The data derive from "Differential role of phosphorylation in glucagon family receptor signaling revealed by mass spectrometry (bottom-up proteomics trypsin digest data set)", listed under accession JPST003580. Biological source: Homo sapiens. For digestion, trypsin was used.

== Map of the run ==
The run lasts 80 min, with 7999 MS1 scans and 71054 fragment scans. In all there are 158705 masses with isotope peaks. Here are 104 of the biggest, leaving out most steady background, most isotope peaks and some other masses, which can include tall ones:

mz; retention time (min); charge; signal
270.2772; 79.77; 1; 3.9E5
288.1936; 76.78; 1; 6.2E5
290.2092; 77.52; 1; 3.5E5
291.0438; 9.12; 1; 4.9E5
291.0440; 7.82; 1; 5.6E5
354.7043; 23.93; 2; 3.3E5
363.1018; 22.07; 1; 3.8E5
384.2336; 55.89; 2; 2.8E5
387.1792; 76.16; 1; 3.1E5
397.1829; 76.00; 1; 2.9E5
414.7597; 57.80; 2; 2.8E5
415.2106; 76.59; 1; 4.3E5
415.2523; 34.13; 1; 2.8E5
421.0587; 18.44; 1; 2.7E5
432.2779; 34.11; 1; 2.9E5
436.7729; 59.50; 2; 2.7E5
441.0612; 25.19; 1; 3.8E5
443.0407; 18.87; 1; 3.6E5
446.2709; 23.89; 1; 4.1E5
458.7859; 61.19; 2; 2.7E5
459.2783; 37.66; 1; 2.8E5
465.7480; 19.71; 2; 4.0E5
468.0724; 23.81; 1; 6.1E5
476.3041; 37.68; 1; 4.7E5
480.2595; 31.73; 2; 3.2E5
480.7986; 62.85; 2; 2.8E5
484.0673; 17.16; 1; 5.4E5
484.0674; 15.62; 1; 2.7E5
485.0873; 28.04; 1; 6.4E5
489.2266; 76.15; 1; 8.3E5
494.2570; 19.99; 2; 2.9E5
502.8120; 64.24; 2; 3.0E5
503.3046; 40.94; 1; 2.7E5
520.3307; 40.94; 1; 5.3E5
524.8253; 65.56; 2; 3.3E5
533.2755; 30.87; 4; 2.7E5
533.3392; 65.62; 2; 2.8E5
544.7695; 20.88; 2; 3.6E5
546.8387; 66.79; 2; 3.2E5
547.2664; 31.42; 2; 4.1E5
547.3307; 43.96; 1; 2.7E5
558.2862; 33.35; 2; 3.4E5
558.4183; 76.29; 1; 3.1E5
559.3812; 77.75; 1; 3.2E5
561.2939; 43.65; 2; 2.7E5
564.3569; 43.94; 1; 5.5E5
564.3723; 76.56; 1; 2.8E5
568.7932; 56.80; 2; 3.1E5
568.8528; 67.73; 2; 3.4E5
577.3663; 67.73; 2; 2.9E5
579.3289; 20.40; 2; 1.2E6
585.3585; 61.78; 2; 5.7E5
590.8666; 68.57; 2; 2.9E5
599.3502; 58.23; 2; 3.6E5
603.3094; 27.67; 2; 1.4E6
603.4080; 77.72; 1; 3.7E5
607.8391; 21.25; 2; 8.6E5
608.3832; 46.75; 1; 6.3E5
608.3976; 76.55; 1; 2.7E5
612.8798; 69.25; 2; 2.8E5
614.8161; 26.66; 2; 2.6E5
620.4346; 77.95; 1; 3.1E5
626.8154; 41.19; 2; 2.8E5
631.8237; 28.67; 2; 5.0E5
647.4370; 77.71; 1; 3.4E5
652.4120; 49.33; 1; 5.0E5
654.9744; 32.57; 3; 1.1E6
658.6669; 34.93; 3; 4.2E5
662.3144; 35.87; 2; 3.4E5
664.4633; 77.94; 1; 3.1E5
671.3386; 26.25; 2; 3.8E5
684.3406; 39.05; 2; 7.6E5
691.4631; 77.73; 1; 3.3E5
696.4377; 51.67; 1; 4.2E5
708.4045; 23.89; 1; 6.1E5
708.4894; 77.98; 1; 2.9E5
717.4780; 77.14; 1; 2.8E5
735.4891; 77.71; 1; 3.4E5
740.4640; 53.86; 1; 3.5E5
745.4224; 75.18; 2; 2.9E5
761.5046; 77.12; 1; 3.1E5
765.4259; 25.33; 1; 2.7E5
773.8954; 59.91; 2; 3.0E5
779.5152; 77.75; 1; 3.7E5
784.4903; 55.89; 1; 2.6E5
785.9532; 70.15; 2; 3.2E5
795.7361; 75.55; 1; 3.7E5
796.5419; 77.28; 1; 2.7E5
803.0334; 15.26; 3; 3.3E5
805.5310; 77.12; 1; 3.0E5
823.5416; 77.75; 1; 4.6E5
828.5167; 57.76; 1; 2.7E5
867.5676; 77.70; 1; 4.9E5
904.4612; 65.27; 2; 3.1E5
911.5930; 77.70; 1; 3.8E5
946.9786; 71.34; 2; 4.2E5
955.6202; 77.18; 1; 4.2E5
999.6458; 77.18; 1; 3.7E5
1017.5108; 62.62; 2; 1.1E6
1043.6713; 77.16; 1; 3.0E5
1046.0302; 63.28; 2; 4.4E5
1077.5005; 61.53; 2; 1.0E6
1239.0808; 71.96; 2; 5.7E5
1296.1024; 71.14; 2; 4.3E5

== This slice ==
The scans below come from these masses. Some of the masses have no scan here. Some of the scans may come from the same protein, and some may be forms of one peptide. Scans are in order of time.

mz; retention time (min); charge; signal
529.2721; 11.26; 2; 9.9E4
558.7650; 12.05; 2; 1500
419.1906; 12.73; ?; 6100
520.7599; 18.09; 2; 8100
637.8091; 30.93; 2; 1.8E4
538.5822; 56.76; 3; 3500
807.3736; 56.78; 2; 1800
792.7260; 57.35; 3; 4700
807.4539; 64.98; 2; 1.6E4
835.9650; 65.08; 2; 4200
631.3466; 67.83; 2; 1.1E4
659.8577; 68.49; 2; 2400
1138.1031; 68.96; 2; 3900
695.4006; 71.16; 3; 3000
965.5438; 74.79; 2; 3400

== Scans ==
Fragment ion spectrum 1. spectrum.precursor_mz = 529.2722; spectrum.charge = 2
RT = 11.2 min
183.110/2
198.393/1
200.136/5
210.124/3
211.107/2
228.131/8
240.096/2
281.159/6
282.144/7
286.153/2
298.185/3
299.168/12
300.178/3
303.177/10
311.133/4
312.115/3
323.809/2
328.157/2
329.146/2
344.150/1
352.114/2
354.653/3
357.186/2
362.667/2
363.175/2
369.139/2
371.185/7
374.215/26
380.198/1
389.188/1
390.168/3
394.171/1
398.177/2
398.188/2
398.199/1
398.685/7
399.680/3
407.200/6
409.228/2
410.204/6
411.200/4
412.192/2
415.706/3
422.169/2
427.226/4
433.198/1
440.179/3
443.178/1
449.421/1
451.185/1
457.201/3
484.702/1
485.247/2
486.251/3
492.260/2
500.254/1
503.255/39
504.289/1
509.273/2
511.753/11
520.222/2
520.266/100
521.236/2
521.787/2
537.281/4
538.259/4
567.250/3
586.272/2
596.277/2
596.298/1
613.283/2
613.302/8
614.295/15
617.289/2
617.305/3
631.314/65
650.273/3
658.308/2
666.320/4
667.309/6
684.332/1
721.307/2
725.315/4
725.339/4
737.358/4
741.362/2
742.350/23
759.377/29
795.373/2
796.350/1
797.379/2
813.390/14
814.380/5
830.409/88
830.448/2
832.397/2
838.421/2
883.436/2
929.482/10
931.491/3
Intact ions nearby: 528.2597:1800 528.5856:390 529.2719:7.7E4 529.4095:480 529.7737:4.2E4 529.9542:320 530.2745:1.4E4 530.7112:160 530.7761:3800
Peptide candidates:
1) QVAQQEAQR - high, 99%
Fragment matches: precursor-H2O++ 520.27 | y7 830.41 | y5 631.31 | y4 503.26 | y6 759.38 | y3 374.22 | y6-NH3 742.35 | y5-NH3 614.30 | y7-NH3 813.39 | b3 299.17 | y8 929.48 | y2 303.18 | b2 228.13 | y5-H2O 613.30 | y6-H2O++ 371.19 | b3-NH3 282.14 | y7-NH3++ 407.20 | b4-NH3 410.20 | b6-NH3 667.31 | b3-H2O 281.16 | a2 200.14 | b5-H2O 537.28 | int QEA-H2O 311.13 | b5-NH3 538.26 | b6-H2O 666.32 | b7-H2O 737.36 | b4 427.23 | int AQQE 457.20 | y7++ 415.71 | b2-H2O 210.12 | b8 883.44 | y4-H2O 485.25 | b2-NH3 211.11 | y3-NH3 357.19 | y6-H2O 741.36 | y2-NH3 286.15 | int QEA 329.15 | b6 684.33 | y6++ 380.20

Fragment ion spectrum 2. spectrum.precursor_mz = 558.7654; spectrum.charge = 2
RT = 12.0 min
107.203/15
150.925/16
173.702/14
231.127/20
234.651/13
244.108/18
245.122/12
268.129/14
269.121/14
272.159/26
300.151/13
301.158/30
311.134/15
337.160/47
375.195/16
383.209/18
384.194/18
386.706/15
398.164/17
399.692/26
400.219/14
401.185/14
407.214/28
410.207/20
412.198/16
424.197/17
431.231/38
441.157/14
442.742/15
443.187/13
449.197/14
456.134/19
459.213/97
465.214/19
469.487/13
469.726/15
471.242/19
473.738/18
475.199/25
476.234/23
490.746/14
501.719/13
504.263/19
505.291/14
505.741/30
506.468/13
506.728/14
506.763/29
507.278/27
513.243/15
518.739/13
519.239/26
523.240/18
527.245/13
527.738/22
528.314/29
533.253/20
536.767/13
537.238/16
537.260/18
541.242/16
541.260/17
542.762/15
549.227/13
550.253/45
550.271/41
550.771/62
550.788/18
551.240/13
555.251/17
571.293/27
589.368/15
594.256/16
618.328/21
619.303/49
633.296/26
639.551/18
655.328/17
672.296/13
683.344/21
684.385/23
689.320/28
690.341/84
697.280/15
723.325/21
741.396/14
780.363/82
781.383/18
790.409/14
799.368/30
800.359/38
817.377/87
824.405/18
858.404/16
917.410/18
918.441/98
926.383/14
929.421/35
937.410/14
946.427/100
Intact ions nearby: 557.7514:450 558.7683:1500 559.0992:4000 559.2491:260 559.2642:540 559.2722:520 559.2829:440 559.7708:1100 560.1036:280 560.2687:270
Peptide candidates:
1) (cam)-LEQEEQQR - medium, 65%
2) anything else - very low, 35%
Fragment matches: y7 946.43 | y6 817.38 | precursor-NH3++ 550.25 | y3 431.23 | y6-NH3 800.36 | y6-H2O 799.37 | y5 689.32 | a2 272.16 | b3-H2O 410.21 | a3 400.22 | y5-NH3 672.30 | b2 300.15

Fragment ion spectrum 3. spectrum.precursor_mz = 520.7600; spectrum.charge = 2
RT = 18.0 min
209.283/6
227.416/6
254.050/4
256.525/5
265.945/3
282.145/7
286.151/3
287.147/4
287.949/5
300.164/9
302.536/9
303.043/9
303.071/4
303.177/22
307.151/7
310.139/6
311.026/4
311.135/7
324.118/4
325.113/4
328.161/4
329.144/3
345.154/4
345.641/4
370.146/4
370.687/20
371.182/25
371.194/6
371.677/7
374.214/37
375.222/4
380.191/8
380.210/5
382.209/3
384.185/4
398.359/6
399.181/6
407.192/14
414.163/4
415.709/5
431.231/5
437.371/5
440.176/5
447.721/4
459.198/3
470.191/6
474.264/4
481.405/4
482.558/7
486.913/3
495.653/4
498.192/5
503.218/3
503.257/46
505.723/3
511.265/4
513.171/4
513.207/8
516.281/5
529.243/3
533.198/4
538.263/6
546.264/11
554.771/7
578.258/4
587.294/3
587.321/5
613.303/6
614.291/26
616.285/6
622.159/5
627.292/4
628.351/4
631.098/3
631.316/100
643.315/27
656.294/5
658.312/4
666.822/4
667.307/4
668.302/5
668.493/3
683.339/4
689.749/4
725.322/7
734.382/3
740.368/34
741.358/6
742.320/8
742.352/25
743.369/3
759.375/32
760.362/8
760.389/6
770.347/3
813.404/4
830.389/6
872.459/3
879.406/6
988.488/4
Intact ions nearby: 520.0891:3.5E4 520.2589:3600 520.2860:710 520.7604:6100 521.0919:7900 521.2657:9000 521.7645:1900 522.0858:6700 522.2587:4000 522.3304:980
Compared with scan 1, this peptide measures about 17.02 Da lighter. Shared peaks include that scan's y2, y3, y4, y5, y6, y6++ and y7++. Moved by the same mass: that scan's b3 to 282.15, b6 to 667.31.
Peptide candidates:
1) (pyro)-QVAQQEAQR - high, 99%
Fragment matches: y5 631.32 | y4 503.26 | y3 374.21 | y6 759.38 | y5-NH3 614.29 | y6-NH3 742.35 | y6-H2O++ 371.18 | y2 303.18 | y7-NH3++ 407.19 | y6++ 380.19 | y6-NH3++ 371.68 | int QEA-H2O 311.14 | b3 282.15 | y6-H2O 741.36 | b5 538.26 | y5-H2O 613.30 | y7++ 415.71 | int AQQ 328.16 | b6 667.31 | int QEA 329.14 | y2-NH3 286.15

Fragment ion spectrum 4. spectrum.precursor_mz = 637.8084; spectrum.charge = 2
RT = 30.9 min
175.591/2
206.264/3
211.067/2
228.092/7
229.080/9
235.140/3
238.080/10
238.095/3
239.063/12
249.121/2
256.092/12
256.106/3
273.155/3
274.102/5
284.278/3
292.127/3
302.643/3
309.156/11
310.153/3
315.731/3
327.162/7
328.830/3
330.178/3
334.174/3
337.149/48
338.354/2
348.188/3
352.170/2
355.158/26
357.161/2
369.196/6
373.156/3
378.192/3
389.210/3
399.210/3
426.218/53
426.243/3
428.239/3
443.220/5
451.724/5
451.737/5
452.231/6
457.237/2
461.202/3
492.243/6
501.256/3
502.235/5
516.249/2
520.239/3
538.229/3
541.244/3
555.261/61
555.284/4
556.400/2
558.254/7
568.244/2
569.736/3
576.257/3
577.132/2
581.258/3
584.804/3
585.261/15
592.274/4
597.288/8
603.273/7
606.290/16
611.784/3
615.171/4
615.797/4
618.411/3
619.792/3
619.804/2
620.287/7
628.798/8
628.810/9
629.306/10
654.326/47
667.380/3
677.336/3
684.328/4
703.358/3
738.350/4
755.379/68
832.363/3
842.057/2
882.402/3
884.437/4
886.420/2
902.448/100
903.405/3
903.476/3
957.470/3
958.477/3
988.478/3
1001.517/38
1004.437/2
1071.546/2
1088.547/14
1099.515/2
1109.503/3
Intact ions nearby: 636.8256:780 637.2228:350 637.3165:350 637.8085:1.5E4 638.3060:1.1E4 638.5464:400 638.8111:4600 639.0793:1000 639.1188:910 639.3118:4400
Peptide candidates:
1) (cam)-ESVFTVEGGHR - medium, 75%
2) E(cam)SVFTVEGGHR - very low, 15%
Same sequence; the site is what is uncertain.
Fragment matches, taking the likeliest candidate: y8 902.45 | y7 755.38 | y5 555.26 | y4 426.22 | y6 654.33 | y9 1001.52 | b3-H2O 355.16 | y10 1088.55 | b2-H2O 256.09 | precursor-NH3++ 629.31 | precursor-H2O++ 628.81 | b5-H2O 603.27 | y3 369.20 | a4 492.24 | y8++ 451.72 | b4-H2O 502.24 | y8-NH3++ 443.22 | b2 274.10 | y8-H2O 884.44 | y7-NH3 738.35 | y7++ 378.19 | b4 520.24 | int VFT 348.19 | int VFT-H2O 330.18 | y9++ 501.26 | y5-NH3 538.23 | int SVF 334.17 | int FT 249.12 | y3-NH3 352.17

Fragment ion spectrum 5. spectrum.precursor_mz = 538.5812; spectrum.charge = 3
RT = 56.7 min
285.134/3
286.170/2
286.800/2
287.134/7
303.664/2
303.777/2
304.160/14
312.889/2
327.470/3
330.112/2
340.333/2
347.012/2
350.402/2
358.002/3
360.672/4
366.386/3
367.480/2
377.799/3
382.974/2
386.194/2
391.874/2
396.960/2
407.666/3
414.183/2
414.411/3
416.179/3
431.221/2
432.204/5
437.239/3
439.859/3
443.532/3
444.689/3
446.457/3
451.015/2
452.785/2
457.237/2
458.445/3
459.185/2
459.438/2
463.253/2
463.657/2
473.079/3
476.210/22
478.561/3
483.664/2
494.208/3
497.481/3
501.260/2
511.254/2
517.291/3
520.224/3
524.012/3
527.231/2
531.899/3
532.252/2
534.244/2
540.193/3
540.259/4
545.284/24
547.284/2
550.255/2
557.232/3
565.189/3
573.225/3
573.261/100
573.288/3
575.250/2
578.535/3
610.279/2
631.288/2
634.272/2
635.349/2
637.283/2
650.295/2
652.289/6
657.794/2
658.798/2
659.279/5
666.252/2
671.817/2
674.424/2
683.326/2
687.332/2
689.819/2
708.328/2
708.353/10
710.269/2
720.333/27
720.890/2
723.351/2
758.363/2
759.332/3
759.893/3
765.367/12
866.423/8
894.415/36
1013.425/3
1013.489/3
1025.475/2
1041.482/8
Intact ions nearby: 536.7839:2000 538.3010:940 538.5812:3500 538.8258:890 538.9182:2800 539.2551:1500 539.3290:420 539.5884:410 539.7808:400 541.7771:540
Peptide candidates:
1) HFFLYGEFPGDER - high, 99%
Fragment matches: y5 573.26 | b7 894.42 | y6 720.33 | b4 545.28 | y4 476.21 | y2 304.16 | b6 765.37 | b5 708.35 | b8 1041.48 | a7 866.42 | y5++ 287.13 | b3 432.20 | y6++ 360.67 | y8-H2O++ 444.69 | a4 517.29 | y7-H2O++ 416.18 | b2 285.13 | a8 1013.49 | y4-NH3 459.19

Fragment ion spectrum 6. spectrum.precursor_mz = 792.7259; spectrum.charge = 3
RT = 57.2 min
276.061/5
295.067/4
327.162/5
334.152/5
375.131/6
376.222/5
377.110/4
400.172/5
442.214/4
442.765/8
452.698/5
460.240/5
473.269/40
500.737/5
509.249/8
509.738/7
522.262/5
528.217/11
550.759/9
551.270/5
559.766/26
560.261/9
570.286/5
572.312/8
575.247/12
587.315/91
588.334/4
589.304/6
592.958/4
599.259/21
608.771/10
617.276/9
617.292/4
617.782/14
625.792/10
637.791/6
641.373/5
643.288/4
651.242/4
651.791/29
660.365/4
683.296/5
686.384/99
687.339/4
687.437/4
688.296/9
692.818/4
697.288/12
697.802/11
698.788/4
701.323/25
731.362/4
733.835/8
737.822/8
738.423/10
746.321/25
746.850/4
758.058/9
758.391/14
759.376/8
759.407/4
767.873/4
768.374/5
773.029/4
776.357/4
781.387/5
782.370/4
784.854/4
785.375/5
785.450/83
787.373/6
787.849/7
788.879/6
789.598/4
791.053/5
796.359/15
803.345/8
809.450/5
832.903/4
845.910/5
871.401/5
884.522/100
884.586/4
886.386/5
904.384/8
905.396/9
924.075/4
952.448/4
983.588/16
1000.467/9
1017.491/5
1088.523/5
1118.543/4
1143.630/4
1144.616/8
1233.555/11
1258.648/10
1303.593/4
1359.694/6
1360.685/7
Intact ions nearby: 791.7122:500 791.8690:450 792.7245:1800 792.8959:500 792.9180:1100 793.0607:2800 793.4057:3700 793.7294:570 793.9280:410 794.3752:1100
Peptide candidates:
1) GH(cam)FEAFGTLTDC(cam)VVVVNPQTK - low, 45%
2) (cam)-GHFEAFGTLTDC(cam)VVVVNPQTK - very low, 10%
3) GHFE(cam)AFGTLTDC(cam)VVVVNPQTK - very low, 5%
4) anything else - low, 40%
Same sequence; the site is what is uncertain.
Fragment matches, taking the likeliest candidate: y8 884.52 | y6 686.38 | y5 587.32 | y7 785.45 | y4 473.27 | b10++ 559.77 | b6 746.32 | b5 599.26 | y9 983.59 | b14++ 796.36 | b12++ 697.29 | b11 1233.56 | b4 528.22 | y11 1258.65 | b12-H2O++ 688.30 | b10-H2O++ 550.76 | b11++ 617.28 | y10++ 572.31 | y8++ 442.77 | b7 803.35 | b13-H2O++ 737.82 | b8 904.38 | b9++ 509.25 | y12 M+1 1360.69 | y12 1359.69 | int DC(cam)V 375.13 | b14-H2O++ 787.37 | y3 376.22 | b9 1017.49 | b8-H2O 886.39 | b15++ 845.91 | b8++ 452.70 | y5-NH3 570.29 | b10 1118.54 | y10 1143.63 | int TDC(cam) 377.11 | b17++ 952.45

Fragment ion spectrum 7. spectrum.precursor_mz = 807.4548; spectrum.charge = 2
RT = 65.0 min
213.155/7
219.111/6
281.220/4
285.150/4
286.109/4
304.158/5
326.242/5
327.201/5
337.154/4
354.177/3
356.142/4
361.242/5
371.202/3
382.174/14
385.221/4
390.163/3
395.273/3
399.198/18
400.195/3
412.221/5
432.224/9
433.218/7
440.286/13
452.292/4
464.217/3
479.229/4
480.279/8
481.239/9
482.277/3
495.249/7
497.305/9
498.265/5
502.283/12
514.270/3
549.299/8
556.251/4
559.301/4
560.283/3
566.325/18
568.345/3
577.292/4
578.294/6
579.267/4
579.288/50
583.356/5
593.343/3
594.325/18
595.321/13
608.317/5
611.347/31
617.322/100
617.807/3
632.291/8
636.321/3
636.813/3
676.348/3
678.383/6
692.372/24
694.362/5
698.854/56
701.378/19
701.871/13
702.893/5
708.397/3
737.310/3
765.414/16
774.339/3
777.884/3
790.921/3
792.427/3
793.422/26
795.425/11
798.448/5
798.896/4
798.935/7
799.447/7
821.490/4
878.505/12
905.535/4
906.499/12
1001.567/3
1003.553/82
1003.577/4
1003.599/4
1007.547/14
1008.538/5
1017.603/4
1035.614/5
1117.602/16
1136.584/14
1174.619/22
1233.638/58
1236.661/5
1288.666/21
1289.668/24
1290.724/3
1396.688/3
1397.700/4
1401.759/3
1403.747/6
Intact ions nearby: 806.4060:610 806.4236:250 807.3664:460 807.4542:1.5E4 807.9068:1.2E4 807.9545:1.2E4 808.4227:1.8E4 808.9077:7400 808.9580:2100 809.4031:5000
Peptide candidates:
1) LVINGNPITIFQER - high, 99%
Fragment matches: y8 1003.55 | y4 579.29 | b6 611.35 | y6 793.42 | y5 692.37 | y11 M+1 1289.67 | y10 1174.62 | y11 1288.67 | y12++ 701.38 | b6-NH3 594.33 | int INGN 399.20 | y9 1117.60 | b4 440.29 | y7 906.50 | y8++ 502.28 | b5 497.31 | y3 432.22 | b5-NH3 480.28 | precursor-NH3++ 798.94 | precursor-H2O++ 798.45 | a6 583.36 | y2 304.16 | int VIN 327.20 | b3 326.24 | b10 1035.61 | b8 821.49 | b10-H2O 1017.60 | y9++ 559.30 | y12 1401.76 | b6-H2O 593.34 | y11-NH3++ 636.32 | b7 708.40
Further peaks fit a co-eluting peptide: AFYPEEISSMVLTK [z=2] - b2 219.11 | y3 361.24 | b3 382.17 | b4 479.23 | y6 678.38 | b6 737.31 | y7 765.41 | y8 878.51 | y9 1007.55 | y10 1136.58 | y11 1233.64

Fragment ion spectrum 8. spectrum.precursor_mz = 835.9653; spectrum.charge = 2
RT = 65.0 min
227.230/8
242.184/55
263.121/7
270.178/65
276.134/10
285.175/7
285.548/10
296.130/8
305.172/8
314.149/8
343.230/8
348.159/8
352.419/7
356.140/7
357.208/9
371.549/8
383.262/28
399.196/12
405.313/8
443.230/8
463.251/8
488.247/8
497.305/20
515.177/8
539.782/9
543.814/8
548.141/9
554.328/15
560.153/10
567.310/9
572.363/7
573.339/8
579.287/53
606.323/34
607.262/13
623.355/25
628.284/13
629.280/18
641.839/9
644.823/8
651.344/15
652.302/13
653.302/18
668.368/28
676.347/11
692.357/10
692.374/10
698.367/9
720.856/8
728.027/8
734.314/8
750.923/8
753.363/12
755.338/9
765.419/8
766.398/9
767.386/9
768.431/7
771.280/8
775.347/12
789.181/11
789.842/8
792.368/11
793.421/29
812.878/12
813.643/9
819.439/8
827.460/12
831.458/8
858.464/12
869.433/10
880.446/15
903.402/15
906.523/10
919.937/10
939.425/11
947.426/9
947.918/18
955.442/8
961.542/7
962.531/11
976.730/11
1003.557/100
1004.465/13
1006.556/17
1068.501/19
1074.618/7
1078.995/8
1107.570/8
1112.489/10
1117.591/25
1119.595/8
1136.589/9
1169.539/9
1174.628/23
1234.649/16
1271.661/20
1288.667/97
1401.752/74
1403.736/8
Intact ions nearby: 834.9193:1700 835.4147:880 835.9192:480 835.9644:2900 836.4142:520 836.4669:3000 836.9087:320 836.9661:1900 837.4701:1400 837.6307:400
Relative to scan 7, this peptide measures about 57.02 Da heavier. Shared peaks include that scan's y4, y5, y6, y8, y9, y10, y11 and y12. Moved by the same mass: that scan's b3 to 383.26, b4 to 497.31, b5 to 554.33, b6 to 668.37, b7 to 765.42.
Peptide candidates:
1) (cam)-LVINGNPITIFQER - medium, 80%
2) anything else - very low, 20%
Fragment matches: y8 1003.56 | y11 1288.67 | y12 1401.75 | b2 270.18 | a2 242.18 | y4 579.29 | y6 793.42 | b3 383.26 | b6 668.37 | y9 1117.59 | y10 1174.63 | y11-NH3 1271.66 | b4 497.31 | b6-NH3 651.34 | b5 554.33 | precursor-NH3++ 827.46 | int INGN 399.20 | b9-NH3 962.53 | int FQ 276.13 | y5 692.37 | y11++ 644.82 | b7 765.42 | y13++ 750.92 | b9-H2O 961.54 | b10-H2O 1074.62

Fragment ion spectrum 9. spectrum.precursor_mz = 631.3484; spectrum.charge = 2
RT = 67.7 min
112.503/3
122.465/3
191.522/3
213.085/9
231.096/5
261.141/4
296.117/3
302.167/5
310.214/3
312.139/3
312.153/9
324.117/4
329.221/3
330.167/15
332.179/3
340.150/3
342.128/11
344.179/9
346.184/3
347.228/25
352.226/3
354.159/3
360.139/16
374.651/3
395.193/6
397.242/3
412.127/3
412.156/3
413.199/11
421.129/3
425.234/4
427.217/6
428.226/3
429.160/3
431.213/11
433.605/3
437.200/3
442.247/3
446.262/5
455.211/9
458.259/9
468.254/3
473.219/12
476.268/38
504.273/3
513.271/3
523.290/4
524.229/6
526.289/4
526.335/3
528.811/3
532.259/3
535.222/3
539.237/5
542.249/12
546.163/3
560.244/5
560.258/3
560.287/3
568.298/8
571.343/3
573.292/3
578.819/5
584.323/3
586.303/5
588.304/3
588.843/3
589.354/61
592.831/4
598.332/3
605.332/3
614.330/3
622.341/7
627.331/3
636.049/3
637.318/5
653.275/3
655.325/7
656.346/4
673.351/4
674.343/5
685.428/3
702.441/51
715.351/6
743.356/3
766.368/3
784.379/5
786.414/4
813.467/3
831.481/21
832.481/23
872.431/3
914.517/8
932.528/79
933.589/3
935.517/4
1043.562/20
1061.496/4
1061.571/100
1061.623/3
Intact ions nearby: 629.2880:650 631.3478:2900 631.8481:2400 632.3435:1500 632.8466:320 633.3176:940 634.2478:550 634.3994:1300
Peptide candidates:
1) SLETEILESLK - high, 99%
Fragment matches: y9 1061.57 | y8 932.53 | y5 589.35 | y6 702.44 | y4 476.27 | y3 347.23 | y7 831.48 | y9-H2O 1043.56 | int ETE 360.14 | b3 330.17 | b5-H2O 542.25 | b4 431.21 | b4-H2O 413.20 | int ETE-H2O 342.13 | int LET 344.18 | b3-H2O 312.15 | y4-H2O 458.26 | int ET-H2O 213.09 | y8-H2O 914.52 | b6-H2O 655.33 | precursor-H2O++ 622.34 | a3 302.17 | y10-H2O++ 578.82 | int ET 231.10 | b7 786.41 | b5 560.26 | a5 532.26 | y5-H2O 571.34 | y7-H2O 813.47 | y3-H2O 329.22

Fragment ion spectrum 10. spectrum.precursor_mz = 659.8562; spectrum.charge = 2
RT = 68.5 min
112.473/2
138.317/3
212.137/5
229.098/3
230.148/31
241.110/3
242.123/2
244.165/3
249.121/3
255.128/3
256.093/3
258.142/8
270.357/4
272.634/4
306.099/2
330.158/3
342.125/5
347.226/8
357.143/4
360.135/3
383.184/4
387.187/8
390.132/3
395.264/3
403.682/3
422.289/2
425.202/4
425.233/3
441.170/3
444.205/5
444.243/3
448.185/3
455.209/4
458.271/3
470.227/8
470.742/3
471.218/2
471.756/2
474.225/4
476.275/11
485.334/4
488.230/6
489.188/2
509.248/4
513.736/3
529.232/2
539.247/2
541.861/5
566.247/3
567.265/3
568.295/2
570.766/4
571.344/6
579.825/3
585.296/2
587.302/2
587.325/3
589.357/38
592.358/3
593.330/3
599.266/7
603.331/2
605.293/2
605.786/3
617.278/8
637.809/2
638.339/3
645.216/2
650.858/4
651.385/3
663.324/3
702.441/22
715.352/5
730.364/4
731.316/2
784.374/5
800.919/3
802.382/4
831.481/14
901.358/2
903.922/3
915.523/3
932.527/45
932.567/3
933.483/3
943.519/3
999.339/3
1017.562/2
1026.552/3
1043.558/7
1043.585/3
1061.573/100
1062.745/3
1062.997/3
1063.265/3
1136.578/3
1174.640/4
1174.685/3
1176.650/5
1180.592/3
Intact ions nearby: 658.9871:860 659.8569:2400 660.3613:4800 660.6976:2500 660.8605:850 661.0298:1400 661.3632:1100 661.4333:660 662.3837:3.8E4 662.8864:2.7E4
Against scan 9, this peptide measures about 57.02 Da heavier. The peaks in common include scan 9's y3, y4, y5, y6, y7, y8 and y9. Moved by the same mass: that scan's b3 to 387.19, b4 to 488.23, b5 to 617.28.
Peptide candidates:
1) (cam)-SLETEILESLK - fairly high, 90%
Fragment matches: y9 1061.57 | y8 932.53 | y5 589.36 | a2 230.15 | y6 702.44 | y7 831.48 | y4 476.28 | b2 258.14 | b5 617.28 | b3 387.19 | b4-H2O 470.23 | y3 347.23 | y9-H2O 1043.56 | b5-H2O 599.27 | b4 488.23 | y5-H2O 571.34 | precursor-H2O++ 650.86 | b6 730.36 | y10 1174.64

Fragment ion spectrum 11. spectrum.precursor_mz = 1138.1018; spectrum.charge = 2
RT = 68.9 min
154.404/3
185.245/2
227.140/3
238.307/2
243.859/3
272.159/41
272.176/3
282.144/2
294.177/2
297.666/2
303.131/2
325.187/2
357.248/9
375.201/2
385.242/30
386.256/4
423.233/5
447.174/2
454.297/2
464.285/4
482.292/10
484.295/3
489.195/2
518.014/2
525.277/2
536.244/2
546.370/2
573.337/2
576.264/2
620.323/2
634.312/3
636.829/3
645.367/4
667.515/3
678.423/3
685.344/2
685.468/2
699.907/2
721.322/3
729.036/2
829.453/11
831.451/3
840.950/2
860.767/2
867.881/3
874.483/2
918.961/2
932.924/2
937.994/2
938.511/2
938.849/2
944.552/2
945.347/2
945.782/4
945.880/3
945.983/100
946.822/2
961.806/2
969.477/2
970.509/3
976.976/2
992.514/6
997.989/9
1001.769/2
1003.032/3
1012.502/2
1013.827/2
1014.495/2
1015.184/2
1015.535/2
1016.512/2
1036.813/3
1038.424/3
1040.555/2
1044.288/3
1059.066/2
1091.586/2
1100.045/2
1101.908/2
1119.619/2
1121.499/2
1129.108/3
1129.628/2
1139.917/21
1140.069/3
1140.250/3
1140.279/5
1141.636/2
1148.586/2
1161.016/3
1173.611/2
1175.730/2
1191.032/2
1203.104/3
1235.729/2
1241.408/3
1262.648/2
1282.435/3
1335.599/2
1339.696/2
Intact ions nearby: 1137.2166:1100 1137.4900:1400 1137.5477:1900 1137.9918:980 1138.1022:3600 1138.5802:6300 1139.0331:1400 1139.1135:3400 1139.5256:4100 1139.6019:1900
Peptide candidates:
1) SALIPPVEETVFYPSPYPIR - fairly high, 90%
Fragment matches: y16++ 945.98 | b3 272.16 | b4 385.24 | y7 829.45 | b5 482.29 | a4 357.25 | y8 992.51 | b5-H2O 464.29 | y5 645.37 | b7 678.42 | int PSP 282.14 | y18++ 1059.07 | y11 1339.70 | a5 454.30

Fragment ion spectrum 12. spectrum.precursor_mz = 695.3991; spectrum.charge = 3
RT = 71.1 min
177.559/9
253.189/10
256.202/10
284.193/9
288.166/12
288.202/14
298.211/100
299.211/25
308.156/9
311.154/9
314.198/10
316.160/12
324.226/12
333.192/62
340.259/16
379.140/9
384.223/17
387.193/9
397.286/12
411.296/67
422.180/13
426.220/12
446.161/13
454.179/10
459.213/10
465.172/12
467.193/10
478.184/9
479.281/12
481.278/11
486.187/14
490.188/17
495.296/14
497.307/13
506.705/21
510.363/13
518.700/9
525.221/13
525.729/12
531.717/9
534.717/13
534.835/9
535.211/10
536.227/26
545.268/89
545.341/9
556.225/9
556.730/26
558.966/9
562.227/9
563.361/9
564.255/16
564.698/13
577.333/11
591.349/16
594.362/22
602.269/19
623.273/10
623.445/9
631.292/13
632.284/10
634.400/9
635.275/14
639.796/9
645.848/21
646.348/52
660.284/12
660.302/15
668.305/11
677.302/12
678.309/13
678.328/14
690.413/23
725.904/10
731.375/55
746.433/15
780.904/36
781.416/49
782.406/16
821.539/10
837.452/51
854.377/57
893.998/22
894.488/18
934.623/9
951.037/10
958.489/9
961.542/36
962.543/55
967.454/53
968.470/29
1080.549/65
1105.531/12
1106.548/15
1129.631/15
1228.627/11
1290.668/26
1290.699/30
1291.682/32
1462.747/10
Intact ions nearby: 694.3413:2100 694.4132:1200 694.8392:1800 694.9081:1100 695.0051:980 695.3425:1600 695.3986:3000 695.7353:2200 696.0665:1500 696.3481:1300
Peptide candidates:
1) ALLIIVGNPLLLGHDPDWK - high, 99%
Fragment matches: b3 298.21 | y4 545.27 | b4 411.30 | y9 1080.55 | y2 333.19 | y7 854.38 | y13++ 731.38 | y8 967.45 | y15++ 837.45 | y14++ 780.90 | y11 1290.70 | y16++ 894.00 | y11++ 645.85 | int IVGN 384.22 | int LLI 340.26 | y5 660.30 | int PLL 324.23 | int HDPD 465.17 | y2-NH3 316.16 | b6 623.45

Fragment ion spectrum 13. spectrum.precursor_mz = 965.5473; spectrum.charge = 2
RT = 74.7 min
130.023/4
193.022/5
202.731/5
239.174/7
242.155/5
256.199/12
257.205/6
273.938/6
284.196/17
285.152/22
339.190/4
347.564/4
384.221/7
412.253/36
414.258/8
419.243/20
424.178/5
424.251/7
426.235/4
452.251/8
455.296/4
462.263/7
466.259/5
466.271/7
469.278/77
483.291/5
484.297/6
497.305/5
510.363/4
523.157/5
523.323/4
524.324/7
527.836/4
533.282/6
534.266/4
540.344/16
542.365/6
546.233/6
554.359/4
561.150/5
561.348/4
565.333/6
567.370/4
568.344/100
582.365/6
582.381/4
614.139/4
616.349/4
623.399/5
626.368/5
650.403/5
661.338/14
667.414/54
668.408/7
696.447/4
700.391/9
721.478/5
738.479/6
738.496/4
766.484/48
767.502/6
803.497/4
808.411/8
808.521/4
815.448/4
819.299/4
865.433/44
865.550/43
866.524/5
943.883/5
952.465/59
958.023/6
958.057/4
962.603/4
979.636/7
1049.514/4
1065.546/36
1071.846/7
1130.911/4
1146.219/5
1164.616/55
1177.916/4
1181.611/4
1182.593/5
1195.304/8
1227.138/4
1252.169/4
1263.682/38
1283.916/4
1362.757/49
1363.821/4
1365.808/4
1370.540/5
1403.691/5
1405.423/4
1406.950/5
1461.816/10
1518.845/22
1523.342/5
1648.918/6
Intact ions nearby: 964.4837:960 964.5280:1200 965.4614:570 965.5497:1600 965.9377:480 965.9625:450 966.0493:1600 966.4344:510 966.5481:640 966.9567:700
Peptide candidates:
1) (cam)-ILQGVVVVLSGFQNPFR - medium, 75%
2) anything else - very low, 25%
Fragment matches: b5 568.34 | b4 469.28 | y8 952.47 | y10 1164.62 | b6 667.41 | y12 1362.76 | b7 766.48 | y7 865.43 | b8 865.55 | y11 1263.68 | y9 1065.55 | b3 412.25 | y14 1518.85 | y3 419.24 | b2 284.20 | y5 661.34 | a2 256.20 | y13 1461.82 | b4-NH3 452.25 | y6 808.41 | int QGVV 384.22 | y4 533.28 | y15-NH3++ 815.45

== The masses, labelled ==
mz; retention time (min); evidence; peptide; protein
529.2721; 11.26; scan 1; QVAQQEAQR; PHB2
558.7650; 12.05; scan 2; (cam)-LEQEEQQR (uncertain); TIMM50, if the peptide is right
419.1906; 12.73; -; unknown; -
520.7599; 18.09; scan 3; (pyro)-QVAQQEAQR; PHB2
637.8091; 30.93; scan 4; (cam)-ESVFTVEGGHR (site uncertain); PHB2
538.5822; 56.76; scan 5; HFFLYGEFPGDER; XRCC1
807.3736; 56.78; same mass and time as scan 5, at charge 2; HFFLYGEFPGDER; XRCC1
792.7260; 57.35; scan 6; GH(cam)FEAFGTLTDC(cam)VVVVNPQTK (only a guess); HNRNPA0, if the peptide is right
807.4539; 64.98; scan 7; LVINGNPITIFQER; GAPDH
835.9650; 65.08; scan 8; (cam)-LVINGNPITIFQER (uncertain); GAPDH, if the peptide is right
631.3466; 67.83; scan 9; SLETEILESLK; NES
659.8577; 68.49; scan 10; (cam)-SLETEILESLK; NES
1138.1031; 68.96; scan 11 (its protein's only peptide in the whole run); SALIPPVEETVFYPSPYPIR; PARL (rests on one peptide)
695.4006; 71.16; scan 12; ALLIIVGNPLLLGHDPDWK; MOV10
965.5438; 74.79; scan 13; (cam)-ILQGVVVVLSGFQNPFR (uncertain); XRCC1, if the peptide is right

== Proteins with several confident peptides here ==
- Scans 1, 3 and 4: 2 peptides of Prohibitin-2 (PHB2, Q99623). These scans cover residues 38-48 and 201-209 of its 299 residues.